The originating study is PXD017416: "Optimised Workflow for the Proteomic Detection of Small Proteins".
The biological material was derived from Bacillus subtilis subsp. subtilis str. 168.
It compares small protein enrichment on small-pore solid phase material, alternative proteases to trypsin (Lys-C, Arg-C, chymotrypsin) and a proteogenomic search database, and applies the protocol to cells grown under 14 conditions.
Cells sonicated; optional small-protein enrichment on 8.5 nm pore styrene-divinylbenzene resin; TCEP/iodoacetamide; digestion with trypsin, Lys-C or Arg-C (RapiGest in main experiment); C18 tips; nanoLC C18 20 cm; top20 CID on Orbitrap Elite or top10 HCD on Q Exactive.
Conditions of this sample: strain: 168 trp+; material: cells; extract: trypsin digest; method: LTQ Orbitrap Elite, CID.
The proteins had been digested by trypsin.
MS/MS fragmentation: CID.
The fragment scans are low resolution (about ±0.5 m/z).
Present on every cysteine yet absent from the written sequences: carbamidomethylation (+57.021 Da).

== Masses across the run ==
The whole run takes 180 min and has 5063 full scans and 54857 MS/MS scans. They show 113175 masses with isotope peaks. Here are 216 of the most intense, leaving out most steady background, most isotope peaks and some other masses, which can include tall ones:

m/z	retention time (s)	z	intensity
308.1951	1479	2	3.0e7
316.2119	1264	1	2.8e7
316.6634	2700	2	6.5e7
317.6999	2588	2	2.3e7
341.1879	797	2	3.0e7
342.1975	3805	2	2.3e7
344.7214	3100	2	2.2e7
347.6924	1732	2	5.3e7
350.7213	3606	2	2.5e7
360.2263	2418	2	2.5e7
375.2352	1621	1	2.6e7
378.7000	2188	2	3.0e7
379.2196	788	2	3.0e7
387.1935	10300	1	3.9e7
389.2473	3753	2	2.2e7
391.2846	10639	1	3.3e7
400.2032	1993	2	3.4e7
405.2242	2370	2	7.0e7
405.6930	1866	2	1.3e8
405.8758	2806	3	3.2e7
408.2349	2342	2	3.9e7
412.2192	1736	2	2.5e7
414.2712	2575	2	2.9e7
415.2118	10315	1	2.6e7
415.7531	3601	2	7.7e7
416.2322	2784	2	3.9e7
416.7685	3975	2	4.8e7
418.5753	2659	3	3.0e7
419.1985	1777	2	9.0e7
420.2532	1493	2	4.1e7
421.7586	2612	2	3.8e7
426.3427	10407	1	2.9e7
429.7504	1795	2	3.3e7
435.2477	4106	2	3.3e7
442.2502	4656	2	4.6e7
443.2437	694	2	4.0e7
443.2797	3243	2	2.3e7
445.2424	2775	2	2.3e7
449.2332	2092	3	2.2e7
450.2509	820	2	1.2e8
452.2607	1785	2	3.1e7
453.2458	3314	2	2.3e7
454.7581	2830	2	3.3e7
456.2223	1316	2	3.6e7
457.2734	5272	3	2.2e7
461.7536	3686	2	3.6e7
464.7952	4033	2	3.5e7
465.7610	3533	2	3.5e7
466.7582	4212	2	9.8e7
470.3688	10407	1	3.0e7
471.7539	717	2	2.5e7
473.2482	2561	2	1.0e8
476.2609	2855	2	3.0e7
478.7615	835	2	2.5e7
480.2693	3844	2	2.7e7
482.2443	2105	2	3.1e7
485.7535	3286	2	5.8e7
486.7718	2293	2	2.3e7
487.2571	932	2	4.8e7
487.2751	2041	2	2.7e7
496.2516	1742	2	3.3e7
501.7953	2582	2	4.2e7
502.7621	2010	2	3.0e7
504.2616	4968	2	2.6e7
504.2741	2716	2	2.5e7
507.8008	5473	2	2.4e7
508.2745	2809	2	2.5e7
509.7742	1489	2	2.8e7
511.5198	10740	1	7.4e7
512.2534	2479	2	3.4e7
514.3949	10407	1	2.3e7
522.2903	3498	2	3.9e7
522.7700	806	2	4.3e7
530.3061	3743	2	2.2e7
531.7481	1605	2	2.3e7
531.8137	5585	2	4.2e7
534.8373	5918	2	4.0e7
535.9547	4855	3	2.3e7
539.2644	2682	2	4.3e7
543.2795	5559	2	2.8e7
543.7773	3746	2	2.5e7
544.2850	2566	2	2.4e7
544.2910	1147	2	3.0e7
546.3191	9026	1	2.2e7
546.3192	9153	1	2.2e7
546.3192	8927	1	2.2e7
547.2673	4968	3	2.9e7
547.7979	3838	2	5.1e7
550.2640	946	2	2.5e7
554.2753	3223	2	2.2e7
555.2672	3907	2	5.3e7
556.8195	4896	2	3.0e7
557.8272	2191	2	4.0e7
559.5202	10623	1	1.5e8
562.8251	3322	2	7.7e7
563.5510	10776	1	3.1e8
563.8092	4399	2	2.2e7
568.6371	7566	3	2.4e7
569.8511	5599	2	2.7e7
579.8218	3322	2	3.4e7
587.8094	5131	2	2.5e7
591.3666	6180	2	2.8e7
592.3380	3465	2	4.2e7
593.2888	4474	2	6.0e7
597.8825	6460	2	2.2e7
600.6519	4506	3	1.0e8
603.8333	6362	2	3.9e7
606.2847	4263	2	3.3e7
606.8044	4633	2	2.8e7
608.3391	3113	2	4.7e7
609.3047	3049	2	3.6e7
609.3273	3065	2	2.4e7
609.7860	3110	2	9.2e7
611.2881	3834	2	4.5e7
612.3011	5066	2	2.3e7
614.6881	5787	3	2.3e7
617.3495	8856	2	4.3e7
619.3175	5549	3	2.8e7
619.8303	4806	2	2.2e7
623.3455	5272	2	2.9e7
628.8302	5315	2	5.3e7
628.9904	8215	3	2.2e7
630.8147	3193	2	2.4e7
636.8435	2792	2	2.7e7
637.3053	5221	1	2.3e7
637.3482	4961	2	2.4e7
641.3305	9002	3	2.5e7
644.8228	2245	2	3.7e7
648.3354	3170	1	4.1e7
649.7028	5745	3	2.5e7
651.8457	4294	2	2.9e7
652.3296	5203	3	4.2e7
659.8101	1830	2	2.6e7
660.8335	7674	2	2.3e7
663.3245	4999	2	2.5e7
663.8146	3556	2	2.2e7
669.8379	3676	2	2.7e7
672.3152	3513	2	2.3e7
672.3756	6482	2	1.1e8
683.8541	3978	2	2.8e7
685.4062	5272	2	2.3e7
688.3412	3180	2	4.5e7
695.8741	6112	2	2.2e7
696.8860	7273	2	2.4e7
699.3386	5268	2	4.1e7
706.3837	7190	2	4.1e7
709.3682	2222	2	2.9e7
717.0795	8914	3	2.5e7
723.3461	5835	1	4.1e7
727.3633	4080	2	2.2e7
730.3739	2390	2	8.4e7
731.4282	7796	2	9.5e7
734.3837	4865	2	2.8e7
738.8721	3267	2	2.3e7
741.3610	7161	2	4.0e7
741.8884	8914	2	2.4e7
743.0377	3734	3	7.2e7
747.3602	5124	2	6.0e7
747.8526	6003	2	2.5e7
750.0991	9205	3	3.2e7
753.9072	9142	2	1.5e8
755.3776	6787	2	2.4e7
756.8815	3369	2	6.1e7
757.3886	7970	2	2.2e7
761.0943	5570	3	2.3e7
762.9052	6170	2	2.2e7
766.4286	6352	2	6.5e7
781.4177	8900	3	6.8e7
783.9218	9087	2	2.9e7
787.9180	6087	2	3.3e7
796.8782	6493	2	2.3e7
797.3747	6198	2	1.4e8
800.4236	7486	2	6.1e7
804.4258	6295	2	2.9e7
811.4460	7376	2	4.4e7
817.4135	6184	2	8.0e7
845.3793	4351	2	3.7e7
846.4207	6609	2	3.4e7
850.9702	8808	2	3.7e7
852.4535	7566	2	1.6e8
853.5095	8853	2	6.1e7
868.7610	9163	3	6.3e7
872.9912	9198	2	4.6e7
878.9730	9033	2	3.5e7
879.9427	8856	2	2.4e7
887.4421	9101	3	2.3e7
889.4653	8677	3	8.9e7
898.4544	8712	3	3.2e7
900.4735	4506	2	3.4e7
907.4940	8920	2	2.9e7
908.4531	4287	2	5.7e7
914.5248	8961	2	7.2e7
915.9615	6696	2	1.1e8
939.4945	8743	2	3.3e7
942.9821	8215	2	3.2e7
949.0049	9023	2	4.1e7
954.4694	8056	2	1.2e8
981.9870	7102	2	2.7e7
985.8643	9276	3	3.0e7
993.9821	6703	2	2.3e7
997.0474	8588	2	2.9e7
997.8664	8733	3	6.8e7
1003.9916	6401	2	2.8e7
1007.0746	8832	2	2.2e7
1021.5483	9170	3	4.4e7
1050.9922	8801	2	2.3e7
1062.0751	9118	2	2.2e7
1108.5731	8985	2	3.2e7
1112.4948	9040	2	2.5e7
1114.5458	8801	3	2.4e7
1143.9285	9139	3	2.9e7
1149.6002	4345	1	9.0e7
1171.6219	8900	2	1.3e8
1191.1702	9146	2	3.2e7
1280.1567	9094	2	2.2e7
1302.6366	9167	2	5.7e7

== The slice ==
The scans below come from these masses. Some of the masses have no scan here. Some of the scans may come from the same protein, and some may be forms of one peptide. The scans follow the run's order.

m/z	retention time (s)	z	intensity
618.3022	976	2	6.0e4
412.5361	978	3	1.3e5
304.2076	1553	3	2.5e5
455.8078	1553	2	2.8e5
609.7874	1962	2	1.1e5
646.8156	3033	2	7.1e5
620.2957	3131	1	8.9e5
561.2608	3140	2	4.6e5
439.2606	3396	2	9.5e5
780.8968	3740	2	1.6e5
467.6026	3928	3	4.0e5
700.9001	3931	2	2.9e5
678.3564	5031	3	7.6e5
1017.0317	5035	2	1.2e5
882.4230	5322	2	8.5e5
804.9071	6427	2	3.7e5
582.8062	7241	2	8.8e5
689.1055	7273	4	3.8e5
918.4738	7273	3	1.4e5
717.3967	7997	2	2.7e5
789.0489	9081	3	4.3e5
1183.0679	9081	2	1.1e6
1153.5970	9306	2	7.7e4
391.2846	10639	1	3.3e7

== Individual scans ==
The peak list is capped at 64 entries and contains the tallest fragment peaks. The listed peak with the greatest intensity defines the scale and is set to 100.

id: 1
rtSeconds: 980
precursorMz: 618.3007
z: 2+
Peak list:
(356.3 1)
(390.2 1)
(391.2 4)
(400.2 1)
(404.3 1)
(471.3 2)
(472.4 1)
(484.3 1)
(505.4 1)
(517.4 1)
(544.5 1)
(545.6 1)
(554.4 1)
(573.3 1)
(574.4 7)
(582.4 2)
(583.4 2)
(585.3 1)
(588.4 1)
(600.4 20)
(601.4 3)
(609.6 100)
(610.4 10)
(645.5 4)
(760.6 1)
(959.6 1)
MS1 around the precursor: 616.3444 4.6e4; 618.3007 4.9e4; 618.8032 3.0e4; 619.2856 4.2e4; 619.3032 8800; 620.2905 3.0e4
Ranking:
1) QSEMDKEQLK	99%
Source protein: UPF0637 protein YktB (yktB, Q45498)
Fragment assignments: y5 (645.5) | b5-NH3 (574.4) | precursor-H2O(2+) (609.6)

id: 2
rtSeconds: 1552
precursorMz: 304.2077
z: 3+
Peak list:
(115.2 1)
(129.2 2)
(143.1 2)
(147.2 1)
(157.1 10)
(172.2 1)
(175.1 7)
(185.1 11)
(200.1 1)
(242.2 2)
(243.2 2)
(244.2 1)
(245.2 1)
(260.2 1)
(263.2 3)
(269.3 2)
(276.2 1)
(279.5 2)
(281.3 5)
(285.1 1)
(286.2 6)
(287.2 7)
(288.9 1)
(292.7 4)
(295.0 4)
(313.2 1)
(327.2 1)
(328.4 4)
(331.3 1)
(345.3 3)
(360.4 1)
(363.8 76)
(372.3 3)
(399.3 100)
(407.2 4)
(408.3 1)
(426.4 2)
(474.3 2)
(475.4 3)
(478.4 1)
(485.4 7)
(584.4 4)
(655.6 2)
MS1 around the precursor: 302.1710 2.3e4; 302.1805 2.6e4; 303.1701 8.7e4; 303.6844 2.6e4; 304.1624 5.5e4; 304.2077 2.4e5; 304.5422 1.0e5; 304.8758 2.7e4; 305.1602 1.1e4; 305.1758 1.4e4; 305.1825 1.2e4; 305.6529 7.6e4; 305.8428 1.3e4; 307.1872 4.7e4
Ranking:
1) LAAAVLKPK	99%
Source protein: Phosphate acyltransferase (plsX, P71018)
Fragment assignments: y3 (372.3) | y4 (485.4) | y5 (584.4) | y5(2+) (292.7) | y6 (655.6) | y6(2+) (328.4) | y7(2+) (363.8) | y8(2+) (399.3) | b2 (185.1) | a2 (157.1)

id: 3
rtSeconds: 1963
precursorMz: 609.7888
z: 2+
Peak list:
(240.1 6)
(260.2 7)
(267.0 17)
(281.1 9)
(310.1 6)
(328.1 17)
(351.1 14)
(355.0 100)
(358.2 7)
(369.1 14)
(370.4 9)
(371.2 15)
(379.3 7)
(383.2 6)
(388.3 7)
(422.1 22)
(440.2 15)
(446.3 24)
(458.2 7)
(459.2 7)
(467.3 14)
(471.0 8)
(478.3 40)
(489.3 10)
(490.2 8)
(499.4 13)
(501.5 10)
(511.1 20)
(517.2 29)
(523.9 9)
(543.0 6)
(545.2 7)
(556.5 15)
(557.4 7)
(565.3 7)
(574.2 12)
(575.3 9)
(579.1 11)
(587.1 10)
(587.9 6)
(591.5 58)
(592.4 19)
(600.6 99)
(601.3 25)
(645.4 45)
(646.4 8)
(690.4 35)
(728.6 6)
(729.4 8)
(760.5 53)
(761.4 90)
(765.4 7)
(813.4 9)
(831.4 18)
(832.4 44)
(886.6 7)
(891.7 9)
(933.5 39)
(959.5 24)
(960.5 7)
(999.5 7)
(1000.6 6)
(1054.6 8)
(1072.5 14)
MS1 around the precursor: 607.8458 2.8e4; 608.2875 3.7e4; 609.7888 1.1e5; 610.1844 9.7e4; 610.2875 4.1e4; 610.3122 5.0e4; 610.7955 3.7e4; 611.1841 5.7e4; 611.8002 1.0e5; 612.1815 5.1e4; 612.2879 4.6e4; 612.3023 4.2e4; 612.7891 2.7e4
Ranking:
1) [Gln->pyro-Glu]-QSEMDKEQLK	99%
Source protein: UPF0637 protein YktB (yktB, Q45498)
Fragment assignments: y2 (260.2) | y3 (388.3) | y5 (645.4) | y6 (760.5) | y7(2+) (446.3) | b3 (328.1) | b4 (459.2) | b5 (574.2) | b7 (831.4) | b8 (959.5) | b9 (1072.5) | y4-H2O (499.4) | b3-H2O (310.1) | b9-H2O (1054.6) | precursor-H2O(2+) (600.6) | y5 13C (646.4) | b8 13C (960.5)

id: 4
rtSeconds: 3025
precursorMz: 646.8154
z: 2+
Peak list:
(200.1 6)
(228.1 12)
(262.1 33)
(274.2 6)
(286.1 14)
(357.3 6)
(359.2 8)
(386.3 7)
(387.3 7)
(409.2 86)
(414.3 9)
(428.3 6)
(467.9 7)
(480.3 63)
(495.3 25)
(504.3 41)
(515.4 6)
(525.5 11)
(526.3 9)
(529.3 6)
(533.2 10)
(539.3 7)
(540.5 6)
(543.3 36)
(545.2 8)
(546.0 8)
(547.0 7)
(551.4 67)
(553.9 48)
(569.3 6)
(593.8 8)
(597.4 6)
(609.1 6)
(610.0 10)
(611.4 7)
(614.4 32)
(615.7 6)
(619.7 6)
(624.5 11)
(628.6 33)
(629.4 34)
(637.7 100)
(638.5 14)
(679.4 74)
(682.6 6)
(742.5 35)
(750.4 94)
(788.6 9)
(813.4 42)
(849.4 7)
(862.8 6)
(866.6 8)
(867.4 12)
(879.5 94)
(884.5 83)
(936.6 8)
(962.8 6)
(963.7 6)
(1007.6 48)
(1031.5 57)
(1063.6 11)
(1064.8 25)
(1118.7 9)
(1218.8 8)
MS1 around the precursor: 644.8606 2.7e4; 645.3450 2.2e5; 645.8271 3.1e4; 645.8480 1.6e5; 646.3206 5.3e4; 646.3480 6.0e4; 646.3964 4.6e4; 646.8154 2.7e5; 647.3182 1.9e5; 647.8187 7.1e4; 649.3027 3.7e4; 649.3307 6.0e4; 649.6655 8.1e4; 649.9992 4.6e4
Ranking:
1) GEVQEAQAAFSR	99%
Source protein: GTP pyrophosphokinase YjbM (yjbM, O31611)
Fragment assignments: y2 (262.1) | y3 (409.2) | y4 (480.3) | y5 (551.4) | y6 (679.4) | y7 (750.4) | y8 (879.5) | y9 (1007.6) | y9(2+) (504.3) | y10(2+) (553.9) | b3 (286.1) | b4 (414.3) | b5 (543.3) | b6 (614.4) | b7 (742.5) | b8 (813.4) | b9 (884.5) | b10 (1031.5) | b11 (1118.7) | y9-H2O(2+) (495.3) | b6-NH3 (597.4) | b9-NH3 (867.4) | a4 (386.3) | a5 (515.4) | precursor-H2O(2+) (637.7)

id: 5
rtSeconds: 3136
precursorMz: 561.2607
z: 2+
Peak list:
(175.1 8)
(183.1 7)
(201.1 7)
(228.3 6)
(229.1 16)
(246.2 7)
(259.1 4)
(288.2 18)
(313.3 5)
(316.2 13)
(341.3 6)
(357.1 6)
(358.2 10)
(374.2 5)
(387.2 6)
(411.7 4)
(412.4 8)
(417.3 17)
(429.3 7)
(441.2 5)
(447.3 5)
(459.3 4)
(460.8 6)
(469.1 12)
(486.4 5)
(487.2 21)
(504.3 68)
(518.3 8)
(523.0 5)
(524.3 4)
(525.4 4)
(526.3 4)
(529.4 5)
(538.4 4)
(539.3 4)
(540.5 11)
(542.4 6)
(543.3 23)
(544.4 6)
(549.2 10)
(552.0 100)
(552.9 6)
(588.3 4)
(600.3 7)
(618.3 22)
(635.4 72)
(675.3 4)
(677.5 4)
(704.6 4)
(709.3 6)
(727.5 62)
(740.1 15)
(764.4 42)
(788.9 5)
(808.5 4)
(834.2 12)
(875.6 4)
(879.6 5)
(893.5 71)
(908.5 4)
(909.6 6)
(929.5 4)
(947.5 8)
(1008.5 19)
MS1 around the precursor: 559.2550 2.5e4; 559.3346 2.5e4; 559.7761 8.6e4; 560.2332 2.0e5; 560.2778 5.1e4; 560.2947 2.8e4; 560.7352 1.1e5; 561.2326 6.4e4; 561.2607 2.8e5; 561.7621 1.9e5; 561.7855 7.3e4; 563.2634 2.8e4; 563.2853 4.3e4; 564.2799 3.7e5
Ranking:
1) LDEEMSEIR	99%
Source protein: GTP pyrophosphokinase YjbM (yjbM, O31611)
Fragment assignments: y1 (175.1) | y2 (288.2) | y3 (417.3) | y4 (504.3) | y5 (635.4) | y6 (764.4) | y7 (893.5) | y7(2+) (447.3) | y8 (1008.5) | b2 (229.1) | b3 (358.2) | b4 (487.2) | b5 (618.3) | b8 (947.5) | b5-H2O (600.3) | b8-H2O (929.5) | a2 (201.1) | a4 (459.3) | precursor-H2O(2+) (552.0)

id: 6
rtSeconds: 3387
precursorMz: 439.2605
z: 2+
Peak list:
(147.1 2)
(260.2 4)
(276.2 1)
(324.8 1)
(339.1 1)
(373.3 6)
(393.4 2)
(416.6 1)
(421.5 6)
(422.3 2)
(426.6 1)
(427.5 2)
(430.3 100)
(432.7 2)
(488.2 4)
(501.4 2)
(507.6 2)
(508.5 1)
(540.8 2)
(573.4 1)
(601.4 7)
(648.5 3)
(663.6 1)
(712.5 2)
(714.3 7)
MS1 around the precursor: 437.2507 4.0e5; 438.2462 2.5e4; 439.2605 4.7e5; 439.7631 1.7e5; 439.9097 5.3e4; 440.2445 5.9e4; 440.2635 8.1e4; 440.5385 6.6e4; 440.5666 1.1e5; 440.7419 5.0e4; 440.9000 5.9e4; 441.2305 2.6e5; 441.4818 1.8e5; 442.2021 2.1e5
Ranking:
1) QTFQILK	99%
Source protein: Phosphate acyltransferase (plsX, P71018)
Fragment assignments: y1 (147.1) | y2 (260.2) | y3 (373.3) | y4 (501.4) | y5 (648.5) | b4-NH3 (488.2) | b5-NH3 (601.4) | b6-NH3 (714.3) | precursor-H2O(2+) (430.3)

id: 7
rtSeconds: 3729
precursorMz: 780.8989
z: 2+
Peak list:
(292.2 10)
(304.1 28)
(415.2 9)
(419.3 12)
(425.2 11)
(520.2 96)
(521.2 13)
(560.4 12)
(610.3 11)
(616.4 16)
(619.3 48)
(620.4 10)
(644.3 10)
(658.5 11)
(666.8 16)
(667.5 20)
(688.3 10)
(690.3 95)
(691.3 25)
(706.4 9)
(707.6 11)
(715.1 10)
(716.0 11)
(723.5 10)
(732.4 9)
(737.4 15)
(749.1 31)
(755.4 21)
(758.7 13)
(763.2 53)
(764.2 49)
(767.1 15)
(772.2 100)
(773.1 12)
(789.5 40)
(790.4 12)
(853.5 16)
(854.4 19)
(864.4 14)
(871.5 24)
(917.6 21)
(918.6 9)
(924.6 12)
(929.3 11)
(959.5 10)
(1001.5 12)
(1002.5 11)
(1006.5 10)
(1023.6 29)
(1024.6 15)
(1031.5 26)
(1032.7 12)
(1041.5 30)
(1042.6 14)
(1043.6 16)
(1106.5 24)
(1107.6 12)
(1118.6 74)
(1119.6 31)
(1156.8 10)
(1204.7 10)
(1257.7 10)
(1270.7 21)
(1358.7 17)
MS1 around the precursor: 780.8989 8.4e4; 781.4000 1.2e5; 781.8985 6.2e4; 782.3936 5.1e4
Ranking:
1) LDTISNQVAVTDER	99%
Source protein: Probable amino-acid-binding protein YxeM (yxeM, P54952)
Fragment assignments: y2 (304.1) | y3 (419.3) | y4 (520.2) | y5 (619.3) | y6 (690.3) | y7 (789.5) | y8 (917.6) | y9 (1031.5) | y10 (1118.6) | b6 (644.3) | b8 (871.5) | b10 (1041.5) | b12 (1257.7) | b4-H2O (425.2) | b7-NH3 (755.4) | b8-H2O (853.5) | b8-NH3 (854.4) | b9-H2O (924.6) | b10-H2O (1023.6) | a4 (415.2) | y11(2+) or a6 (616.4) | precursor-H2O(2+) (772.2) | y4 13C (521.2) | y5 13C (620.4) | y6 13C (691.3) | y7 13C (790.4) | y8 13C (918.6) | b10 13C (1042.6) | y10 13C (1119.6)

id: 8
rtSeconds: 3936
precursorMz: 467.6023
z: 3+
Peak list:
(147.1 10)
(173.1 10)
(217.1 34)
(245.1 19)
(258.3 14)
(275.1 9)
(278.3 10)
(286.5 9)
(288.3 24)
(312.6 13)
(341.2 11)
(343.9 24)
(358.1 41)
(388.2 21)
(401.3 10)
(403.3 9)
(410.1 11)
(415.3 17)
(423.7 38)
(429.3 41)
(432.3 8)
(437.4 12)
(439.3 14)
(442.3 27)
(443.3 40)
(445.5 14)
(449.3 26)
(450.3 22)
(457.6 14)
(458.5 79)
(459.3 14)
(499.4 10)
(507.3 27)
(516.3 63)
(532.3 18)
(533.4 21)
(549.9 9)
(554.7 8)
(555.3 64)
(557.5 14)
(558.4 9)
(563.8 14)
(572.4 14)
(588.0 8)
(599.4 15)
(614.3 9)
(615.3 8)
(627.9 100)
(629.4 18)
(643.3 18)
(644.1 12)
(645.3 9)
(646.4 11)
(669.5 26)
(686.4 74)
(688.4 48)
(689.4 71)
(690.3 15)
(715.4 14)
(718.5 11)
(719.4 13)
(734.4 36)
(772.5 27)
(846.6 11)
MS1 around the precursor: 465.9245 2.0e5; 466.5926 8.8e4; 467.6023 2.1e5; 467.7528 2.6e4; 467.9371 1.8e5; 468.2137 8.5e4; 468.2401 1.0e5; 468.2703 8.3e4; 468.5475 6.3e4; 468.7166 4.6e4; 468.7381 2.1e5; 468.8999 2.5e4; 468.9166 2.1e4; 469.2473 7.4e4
Ranking:
1) KAELLCGIQLQK	99%
Source protein: UPF0637 protein YktB (yktB, Q45498)
Fragment assignments: y1 (147.1) | y2 (275.1) | y3 (388.2) | y4 (516.3) | y5 (629.4) | y6 (686.4) | y6(2+) (343.9) | y7 (846.6) | y7(2+) (423.7) | b4 (442.3) | b5 (555.3) | b5(2+) (278.3) | b6 (715.4) | b6(2+) (358.1) | b7 (772.5) | b8(2+) (443.3) | b9(2+) (507.3) | b10(2+) (563.8) | b11(2+) (627.9) | b10-H2O(2+) (554.7)

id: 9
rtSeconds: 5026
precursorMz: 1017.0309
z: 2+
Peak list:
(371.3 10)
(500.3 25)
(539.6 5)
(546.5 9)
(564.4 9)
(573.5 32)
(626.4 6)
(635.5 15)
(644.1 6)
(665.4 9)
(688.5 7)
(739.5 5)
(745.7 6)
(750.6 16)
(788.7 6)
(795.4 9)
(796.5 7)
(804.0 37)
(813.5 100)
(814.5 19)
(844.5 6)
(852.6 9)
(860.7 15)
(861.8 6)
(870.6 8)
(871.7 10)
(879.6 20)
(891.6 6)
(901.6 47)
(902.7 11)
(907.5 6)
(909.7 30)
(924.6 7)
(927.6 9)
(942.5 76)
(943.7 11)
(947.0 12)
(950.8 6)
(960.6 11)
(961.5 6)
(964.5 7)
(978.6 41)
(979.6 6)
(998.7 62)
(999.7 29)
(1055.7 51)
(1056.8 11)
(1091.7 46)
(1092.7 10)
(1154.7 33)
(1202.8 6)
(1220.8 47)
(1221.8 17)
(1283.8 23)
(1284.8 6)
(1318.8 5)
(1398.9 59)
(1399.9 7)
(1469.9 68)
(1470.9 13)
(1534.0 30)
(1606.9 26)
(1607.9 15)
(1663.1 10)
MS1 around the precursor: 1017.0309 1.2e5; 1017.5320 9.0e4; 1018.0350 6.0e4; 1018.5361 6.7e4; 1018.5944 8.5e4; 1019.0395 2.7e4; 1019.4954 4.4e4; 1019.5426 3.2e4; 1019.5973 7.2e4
Ranking:
1) ITVLHADEVIEPTDEPVR	99%
Source protein: Phosphate acyltransferase (plsX, P71018)
Fragment assignments: y3 (371.3) | y4 (500.3) | y7 (813.5) | y8 (942.5) | y9 (1055.7) | y10 (1154.7) | y11 (1283.8) | y12 (1398.9) | y13 (1469.9) | y14 (1606.9) | y14(2+) (804.0) | y15(2+) (860.7) | b5 (564.4) | b6 (635.5) | b7 (750.6) | b8 (879.6) | b9 (978.6) | b10 (1091.7) | b11 (1220.8) | b14 (1534.0) | b15 (1663.1) | y8-H2O (924.6) | b5-H2O (546.5) | b11-H2O (1202.8) | y17(2+) or b9-H2O (960.6) | y7 13C (814.5) | y8 13C (943.7) | b9 13C (979.6) | y9 13C (1056.8) | b10 13C (1092.7) | b11 13C (1221.8) | y11 13C (1284.8) | y12 13C (1399.9) | y13 13C (1470.9) | y14 13C (1607.9)

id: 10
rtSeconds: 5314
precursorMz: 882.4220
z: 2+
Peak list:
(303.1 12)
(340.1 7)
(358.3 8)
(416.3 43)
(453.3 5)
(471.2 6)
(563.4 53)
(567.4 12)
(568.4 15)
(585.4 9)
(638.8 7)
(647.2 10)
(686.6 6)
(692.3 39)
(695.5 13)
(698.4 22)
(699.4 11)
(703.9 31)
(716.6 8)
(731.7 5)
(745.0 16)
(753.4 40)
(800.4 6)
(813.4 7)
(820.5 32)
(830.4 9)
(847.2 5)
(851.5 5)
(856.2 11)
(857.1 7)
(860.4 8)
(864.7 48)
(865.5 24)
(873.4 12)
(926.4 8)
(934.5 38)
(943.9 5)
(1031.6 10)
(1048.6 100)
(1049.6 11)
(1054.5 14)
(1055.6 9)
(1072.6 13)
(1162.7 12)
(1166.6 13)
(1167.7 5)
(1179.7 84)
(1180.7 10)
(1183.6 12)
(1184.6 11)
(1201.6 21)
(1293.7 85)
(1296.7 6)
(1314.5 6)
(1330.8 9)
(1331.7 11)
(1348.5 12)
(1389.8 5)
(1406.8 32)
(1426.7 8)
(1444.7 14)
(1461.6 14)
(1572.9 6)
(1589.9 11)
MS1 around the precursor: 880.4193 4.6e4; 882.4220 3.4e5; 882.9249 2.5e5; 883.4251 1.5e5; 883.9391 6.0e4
Ranking:
1) EEVLNMNNQEFLQR	99%
Source protein: UPF0637 protein YktB (yktB, Q45498)
Fragment assignments: y2 (303.1) | y3 (416.3) | y4 (563.4) | y5 (692.3) | y6 (820.5) | y7 (934.5) | y8 (1048.6) | y9 (1179.7) | y10 (1293.7) | y11 (1406.8) | y11(2+) (703.9) | y12(2+) (753.4) | b3 (358.3) | b4 (471.2) | b5 (585.4) | b6 (716.6) | b7 (830.4) | b9 (1072.6) | b10 (1201.6) | b11 (1348.5) | b13 (1589.9) | y8-NH3 (1031.6) | y9-NH3 (1162.7) | y11-NH3 (1389.8) | b3-H2O (340.1) | b4-H2O (453.3) | b5-H2O (567.4) | b5-NH3 (568.4) | b6-H2O (698.4) | b7-NH3 (813.4) | b8-H2O (926.4) | b9-H2O (1054.5) | b10-H2O (1183.6) | b11-NH3 (1331.7) | b12-NH3 (1444.7) | b13-NH3 (1572.9) | precursor-H2O(2+) (873.4) | y8 13C (1049.6) | b9-H2O 13C (1055.6) | y9 13C (1180.7)

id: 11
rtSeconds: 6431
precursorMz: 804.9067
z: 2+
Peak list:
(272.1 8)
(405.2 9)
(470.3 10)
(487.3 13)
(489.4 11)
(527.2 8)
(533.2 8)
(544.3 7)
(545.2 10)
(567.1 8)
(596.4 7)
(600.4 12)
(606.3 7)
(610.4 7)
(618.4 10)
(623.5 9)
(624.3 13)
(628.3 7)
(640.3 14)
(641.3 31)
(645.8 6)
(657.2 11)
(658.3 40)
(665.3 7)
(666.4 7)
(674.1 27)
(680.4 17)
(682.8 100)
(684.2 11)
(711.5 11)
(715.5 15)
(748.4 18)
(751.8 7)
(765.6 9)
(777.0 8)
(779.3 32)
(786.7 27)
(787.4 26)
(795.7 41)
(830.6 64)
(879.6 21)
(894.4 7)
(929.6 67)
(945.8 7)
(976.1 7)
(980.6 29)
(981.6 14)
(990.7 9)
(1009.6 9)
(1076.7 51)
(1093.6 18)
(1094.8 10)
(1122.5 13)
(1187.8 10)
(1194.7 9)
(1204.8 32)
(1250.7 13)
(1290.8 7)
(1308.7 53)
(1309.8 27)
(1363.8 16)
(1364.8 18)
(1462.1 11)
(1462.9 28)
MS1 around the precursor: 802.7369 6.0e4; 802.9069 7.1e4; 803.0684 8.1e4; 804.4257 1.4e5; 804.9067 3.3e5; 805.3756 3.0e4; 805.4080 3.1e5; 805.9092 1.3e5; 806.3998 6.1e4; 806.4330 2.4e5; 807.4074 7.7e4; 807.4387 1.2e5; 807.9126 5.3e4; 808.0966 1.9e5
Ranking:
1) IMCQFVDDIQIVK	99%
Source protein: GTP pyrophosphokinase YjbM (yjbM, O31611)
Fragment assignments: y4 (487.3) | y5 (600.4) | y6 (715.5) | y7 (830.6) | y8 (929.6) | y9 (1076.7) | y10 (1204.8) | y11 (1364.8) | y11(2+) (682.8) | y12(2+) (748.4) | b3 (405.2) | b4 (533.2) | b5 (680.4) | b6 (779.3) | b7 (894.4) | b8 (1009.6) | b10 (1250.7) | b11 (1363.8) | b12 (1462.9) | y10-NH3 (1187.8) | y11-H2O(2+) (674.1) | precursor-H2O(2+) (795.7)

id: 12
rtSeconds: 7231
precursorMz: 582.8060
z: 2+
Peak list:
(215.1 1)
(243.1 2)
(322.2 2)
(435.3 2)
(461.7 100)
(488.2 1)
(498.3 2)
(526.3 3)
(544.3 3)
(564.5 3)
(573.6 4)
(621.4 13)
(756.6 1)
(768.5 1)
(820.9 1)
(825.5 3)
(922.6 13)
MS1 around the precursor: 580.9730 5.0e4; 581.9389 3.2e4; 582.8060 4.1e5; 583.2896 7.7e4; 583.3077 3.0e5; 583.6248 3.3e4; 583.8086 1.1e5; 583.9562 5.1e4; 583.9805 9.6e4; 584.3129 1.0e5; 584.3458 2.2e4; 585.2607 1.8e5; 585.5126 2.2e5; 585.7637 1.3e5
Ranking:
1) ELPGFGEIFR	99%
Source protein: Molybdenum cofactor biosynthesis protein B (moaB, O34457)
Fragment assignments: y3 (435.3) | y4 (564.5) | y5 (621.4) | y8 (922.6) | y8(2+) (461.7) | b5 (544.3) | b5-H2O (526.3)

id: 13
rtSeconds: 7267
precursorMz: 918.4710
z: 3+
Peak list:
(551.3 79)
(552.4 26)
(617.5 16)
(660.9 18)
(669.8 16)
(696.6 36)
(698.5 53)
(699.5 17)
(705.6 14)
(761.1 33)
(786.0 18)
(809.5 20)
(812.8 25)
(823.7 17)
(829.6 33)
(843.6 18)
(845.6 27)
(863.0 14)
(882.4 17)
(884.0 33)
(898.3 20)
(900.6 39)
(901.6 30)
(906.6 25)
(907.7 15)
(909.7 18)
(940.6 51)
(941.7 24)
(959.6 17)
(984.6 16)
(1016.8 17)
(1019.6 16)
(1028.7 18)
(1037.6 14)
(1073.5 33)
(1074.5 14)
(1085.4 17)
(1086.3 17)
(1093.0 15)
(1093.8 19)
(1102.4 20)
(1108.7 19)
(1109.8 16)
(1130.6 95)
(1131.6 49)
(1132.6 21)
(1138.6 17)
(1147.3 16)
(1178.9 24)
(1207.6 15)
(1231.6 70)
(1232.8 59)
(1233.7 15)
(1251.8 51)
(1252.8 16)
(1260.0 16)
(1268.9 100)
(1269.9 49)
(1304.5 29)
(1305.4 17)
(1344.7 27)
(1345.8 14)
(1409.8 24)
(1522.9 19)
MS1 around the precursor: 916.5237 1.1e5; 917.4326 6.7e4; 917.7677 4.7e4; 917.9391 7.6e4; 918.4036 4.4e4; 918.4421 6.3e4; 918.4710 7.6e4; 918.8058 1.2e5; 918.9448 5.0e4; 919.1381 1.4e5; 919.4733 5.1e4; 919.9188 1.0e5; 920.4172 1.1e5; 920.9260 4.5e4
Ranking:
1) LTALGEHFAPTLSALTGDEMFPHVAK	99%
Source protein: UPF0637 protein YktB (yktB, Q45498)
Fragment assignments: y5 (551.3) | y6 (698.5) | y7 (829.6) | y9 (1073.5) | y10 (1130.6) | y11 (1231.6) | y12 (1344.7) | y19(2+) (1016.8) | y20(2+) (1085.4) | y22(3+) (786.0) | y23(3+) (823.7) | b9 (940.6) | b10 (1037.6) | b11 (1138.6) | b12 (1251.8) | b14 (1409.8) | b14(2+) (705.6) | b15 (1522.9) | b20(2+) (1028.7) | b21(2+) (1102.4) | b24(2+) (1268.9) | b25(2+) (1304.5) | b14-H2O(2+) (696.6) | b10-H2O or b20-H2O(2+) (1019.6) | y5 13C (552.4) | y6 13C (699.5) | b9 13C (941.7) | y9 13C (1074.5) | y10 13C (1131.6) | y11 13C (1232.8) | b12 13C (1252.8) | y12 13C (1345.8)

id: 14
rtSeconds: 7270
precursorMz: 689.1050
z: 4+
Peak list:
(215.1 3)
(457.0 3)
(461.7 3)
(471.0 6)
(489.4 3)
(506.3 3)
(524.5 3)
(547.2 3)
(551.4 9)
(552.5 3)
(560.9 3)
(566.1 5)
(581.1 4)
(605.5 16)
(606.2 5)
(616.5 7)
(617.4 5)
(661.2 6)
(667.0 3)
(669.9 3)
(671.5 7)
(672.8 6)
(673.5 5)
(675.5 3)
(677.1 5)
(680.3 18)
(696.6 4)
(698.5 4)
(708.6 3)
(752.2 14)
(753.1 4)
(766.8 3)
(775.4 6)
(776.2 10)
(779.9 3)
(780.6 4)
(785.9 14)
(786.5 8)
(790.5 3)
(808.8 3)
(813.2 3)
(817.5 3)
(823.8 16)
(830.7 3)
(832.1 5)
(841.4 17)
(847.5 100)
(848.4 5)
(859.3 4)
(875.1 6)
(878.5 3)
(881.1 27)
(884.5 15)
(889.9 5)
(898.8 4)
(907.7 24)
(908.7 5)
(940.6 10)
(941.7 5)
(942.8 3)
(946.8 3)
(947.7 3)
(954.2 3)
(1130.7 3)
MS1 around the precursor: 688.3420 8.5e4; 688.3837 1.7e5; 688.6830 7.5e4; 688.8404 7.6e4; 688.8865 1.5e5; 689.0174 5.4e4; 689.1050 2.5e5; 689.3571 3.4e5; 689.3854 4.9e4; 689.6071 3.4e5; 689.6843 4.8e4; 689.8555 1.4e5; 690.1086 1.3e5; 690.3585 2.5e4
Same neutral mass as scan 13, in a different charge state and at about the same time. Shared peaks include scan 13's b9, y5, y6, y22(3+) and y23(3+).
Ranking:
1) LTALGEHFAPTLSALTGDEMFPHVAK	99%
Source protein: UPF0637 protein YktB (yktB, Q45498)
Fragment assignments: y5 (551.4) | y6 (698.5) | y13(2+) (708.6) | y14(2+) (752.2) | y17(2+) (907.7) | y17(3+) (605.5) | y22(3+) (785.9) | y23(3+) (823.8) | y24(3+) (847.5) | y25(3+) (881.1) | b2 (215.1) | b9 (940.6) | b13(2+) (669.9) | y6-H2O (680.3) | y5 13C (552.5) | b9 13C (941.7)

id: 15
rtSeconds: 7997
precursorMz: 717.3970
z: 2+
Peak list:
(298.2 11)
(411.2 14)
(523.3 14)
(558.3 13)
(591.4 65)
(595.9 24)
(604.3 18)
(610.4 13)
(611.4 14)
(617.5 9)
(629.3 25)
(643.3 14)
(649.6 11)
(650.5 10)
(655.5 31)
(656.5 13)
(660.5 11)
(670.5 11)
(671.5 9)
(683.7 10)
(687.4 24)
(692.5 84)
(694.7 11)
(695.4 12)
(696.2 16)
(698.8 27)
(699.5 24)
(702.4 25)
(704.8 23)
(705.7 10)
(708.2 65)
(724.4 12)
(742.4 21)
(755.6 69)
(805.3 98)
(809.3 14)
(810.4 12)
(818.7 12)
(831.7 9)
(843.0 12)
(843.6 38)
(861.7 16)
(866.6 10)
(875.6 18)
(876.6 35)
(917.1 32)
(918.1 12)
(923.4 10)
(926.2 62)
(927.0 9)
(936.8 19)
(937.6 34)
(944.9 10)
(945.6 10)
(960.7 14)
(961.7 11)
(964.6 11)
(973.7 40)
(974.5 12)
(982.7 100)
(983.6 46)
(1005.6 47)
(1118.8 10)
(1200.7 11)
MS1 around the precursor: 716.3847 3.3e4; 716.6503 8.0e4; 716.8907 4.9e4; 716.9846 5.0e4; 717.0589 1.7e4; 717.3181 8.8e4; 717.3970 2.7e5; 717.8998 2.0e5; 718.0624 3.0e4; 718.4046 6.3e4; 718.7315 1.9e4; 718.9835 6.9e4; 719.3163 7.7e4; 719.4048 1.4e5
Ranking:
1) DVTIEAITPLFSK	99%
Source protein: Molybdenum cofactor biosynthesis protein B (moaB, O34457)
Fragment assignments: y5 (591.4) | y6 (692.5) | y8 (876.6) | y9 (1005.6) | y10 (1118.8) | y11(2+) (610.4) | b5 (558.3) | b6 (629.3) | b7 (742.4) | b8 (843.6) | b11 (1200.7) | b3-H2O (298.2) | b4-H2O (411.2) | b7-H2O (724.4) | precursor-H2O(2+) (708.2)

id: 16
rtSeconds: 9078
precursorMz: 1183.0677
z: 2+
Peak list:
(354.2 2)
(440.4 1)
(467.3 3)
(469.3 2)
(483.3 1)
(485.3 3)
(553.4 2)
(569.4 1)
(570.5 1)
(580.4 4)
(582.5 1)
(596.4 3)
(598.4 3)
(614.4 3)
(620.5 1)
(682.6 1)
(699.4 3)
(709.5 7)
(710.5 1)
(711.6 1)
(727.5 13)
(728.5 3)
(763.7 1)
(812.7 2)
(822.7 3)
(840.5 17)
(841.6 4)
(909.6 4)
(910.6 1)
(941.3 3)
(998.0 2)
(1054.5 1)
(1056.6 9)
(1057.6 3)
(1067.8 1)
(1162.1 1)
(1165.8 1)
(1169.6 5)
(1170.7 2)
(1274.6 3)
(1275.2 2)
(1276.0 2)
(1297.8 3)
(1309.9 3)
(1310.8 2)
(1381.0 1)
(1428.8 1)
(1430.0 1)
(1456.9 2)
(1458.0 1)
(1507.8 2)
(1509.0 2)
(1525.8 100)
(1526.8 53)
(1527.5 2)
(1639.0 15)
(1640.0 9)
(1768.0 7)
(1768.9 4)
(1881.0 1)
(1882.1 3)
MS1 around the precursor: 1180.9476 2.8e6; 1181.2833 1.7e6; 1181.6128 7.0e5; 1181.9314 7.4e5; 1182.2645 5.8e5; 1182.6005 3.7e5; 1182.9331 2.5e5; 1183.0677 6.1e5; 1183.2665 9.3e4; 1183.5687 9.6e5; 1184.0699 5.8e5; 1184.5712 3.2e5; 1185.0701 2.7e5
Ranking:
1) EEILLEIPMQIFCESEQEK	99%
Source protein: Uncharacterized protein YlbN (ylbN, O34445)
Fragment assignments: y8 (1056.6) | y9 (1169.6) | y10 (1297.8) | y12 (1525.8) | y13 (1639.0) | y14 (1768.0) | y15(2+) (941.3) | b4 (485.3) | b5 (598.4) | b6 (727.5) | b7 (840.5) | b11 (1309.9) | b12 (1456.9) | b4-H2O (467.3) | b5-H2O (580.4) | b6-H2O (709.5) | b7-H2O (822.7) | a6 (699.4) | a7 (812.7) | b6-H2O 13C (710.5) | b6 13C (728.5) | b7 13C (841.6) | y8 13C (1057.6) | y9 13C (1170.7) | b11 13C (1310.8) | b12 13C (1458.0) | y12 13C (1526.8) | y13 13C (1640.0) | y14 13C (1768.9)

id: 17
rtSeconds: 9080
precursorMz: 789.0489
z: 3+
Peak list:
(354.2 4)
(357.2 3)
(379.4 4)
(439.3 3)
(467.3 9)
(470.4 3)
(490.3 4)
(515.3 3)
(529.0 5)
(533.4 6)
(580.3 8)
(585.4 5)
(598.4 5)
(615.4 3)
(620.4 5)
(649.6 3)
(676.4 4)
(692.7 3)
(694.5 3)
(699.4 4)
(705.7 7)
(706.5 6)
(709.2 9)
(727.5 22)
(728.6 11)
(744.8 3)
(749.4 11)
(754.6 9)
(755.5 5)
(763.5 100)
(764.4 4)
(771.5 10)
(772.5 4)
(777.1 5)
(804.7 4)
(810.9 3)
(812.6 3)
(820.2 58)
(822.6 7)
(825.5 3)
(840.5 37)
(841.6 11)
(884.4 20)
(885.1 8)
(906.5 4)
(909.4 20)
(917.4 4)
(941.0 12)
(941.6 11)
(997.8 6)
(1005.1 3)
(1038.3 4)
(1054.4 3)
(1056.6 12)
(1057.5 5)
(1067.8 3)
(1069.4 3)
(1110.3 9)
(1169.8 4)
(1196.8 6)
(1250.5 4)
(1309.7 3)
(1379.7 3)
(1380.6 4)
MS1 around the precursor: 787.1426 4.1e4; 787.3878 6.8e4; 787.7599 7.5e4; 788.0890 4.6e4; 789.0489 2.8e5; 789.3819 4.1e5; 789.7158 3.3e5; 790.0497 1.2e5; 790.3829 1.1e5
The same neutral mass as scan 16, at another charge and at about the same time. Recurring here: that scan's b5, b6, b7, b11, y8 and y15(2+).
Ranking:
1) EEILLEIPMQIFCESEQEK	99%
Source protein: Uncharacterized protein YlbN (ylbN, O34445)
Fragment assignments: y4 (533.4) | y5 (620.4) | y6 (749.4) | y7 (909.4) | y8 (1056.6) | y8(2+) (529.0) | y9(2+) (585.4) | y10(2+) (649.6) | y12(2+) (763.5) | y13(2+) (820.2) | y14(2+) (884.4) | y15(2+) (941.0) | y16(2+) (997.8) | b5 (598.4) | b6 (727.5) | b7 (840.5) | b10 (1196.8) | b11 (1309.7) | b18(2+) (1110.3) | y4-H2O (515.3) | y12-H2O(2+) (754.6) | b3-H2O (354.2) | b4-H2O (467.3) | b7-H2O (822.6) | a7 (812.6) | b6 13C (728.6) | b7 13C (841.6) | y8 13C (1057.5)

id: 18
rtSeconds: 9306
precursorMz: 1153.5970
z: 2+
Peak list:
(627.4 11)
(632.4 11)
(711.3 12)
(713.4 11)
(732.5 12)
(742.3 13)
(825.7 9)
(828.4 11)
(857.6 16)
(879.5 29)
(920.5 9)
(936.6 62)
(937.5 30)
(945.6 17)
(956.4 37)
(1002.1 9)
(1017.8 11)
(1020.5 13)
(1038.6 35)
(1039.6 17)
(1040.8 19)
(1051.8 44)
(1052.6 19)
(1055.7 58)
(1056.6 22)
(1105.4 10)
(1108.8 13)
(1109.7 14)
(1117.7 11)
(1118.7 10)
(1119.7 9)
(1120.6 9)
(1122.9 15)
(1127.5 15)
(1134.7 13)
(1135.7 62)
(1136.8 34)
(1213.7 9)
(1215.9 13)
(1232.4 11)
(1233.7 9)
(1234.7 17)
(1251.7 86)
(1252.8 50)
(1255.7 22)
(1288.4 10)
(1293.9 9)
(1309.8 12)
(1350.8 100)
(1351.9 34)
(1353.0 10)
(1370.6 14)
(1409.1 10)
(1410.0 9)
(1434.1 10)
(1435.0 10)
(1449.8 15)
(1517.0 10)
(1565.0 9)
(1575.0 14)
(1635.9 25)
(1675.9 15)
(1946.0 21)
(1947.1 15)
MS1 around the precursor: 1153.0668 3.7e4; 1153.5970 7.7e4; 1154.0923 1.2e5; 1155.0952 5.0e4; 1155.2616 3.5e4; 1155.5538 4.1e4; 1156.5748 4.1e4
Ranking:
1) DLLDDVADVVVTDGFTGNVTLK	99%
Source protein: Phosphate acyltransferase (plsX, P71018)
Fragment assignments: y7 (732.5) | y8 (879.5) | y9 (936.6) | y10 (1051.8) | y12 (1251.7) | y13 (1350.8) | y14 (1449.8) | y15 (1565.0) | y16 (1635.9) | b7 (742.3) | b9 (956.4) | b10 (1055.7) | b12 (1255.7) | b13 (1370.6) | b16 (1675.9) | b19 (1946.0) | y12-H2O (1233.7) | y12-NH3 (1234.7) | y9 13C (937.5) | y10 13C (1052.6) | b10 13C (1056.6) | y12 13C (1252.8) | y13 13C (1351.9)

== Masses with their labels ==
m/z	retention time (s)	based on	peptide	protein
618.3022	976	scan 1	QSEMDKEQLK	yktB
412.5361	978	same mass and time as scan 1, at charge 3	QSEMDKEQLK	yktB
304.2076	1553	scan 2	LAAAVLKPK	plsX
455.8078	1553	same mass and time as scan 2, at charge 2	LAAAVLKPK	plsX
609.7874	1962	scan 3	[Gln->pyro-Glu]-QSEMDKEQLK	yktB
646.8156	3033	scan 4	GEVQEAQAAFSR	yjbM
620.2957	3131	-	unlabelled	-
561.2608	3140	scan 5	LDEEMSEIR	yjbM
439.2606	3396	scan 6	QTFQILK	plsX
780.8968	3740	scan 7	LDTISNQVAVTDER	yxeM
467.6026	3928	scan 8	KAELLCGIQLQK	yktB
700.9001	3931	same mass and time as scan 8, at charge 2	KAELLCGIQLQK	yktB
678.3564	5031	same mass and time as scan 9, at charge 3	ITVLHADEVIEPTDEPVR	plsX
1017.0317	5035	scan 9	ITVLHADEVIEPTDEPVR	plsX
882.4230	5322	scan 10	EEVLNMNNQEFLQR	yktB
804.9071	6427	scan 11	IMCQFVDDIQIVK	yjbM
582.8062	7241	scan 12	ELPGFGEIFR	moaB
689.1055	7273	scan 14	LTALGEHFAPTLSALTGDEMFPHVAK	yktB
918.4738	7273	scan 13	LTALGEHFAPTLSALTGDEMFPHVAK	yktB
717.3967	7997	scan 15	DVTIEAITPLFSK	moaB
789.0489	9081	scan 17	EEILLEIPMQIFCESEQEK	ylbN
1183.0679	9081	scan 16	EEILLEIPMQIFCESEQEK	ylbN
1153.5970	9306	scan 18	DLLDDVADVVVTDGFTGNVTLK	plsX
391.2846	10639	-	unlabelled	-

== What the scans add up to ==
- Scans 1, 3, 8, 10, 13 and 14: 4 peptides of UPF0637 protein YktB (yktB, Q45498). These scans cover residues 34-59, 146-155 and 166-191 of its 212 residues.
- Scans 2, 6, 9 and 18: 4 peptides of Phosphate acyltransferase (plsX, P71018). These scans cover residues 53-70, 191-197, 212-233 and 258-266 of its 333 residues.
- Scans 4, 5 and 11: 3 peptides of GTP pyrophosphokinase YjbM (yjbM, O31611). These scans cover residues 78-90 and 183-203 of its 211 residues.
- Scans 12 and 15: 2 peptides of Molybdenum cofactor biosynthesis protein B (moaB, O34457). These scans cover residues 88-110 of its 170 residues.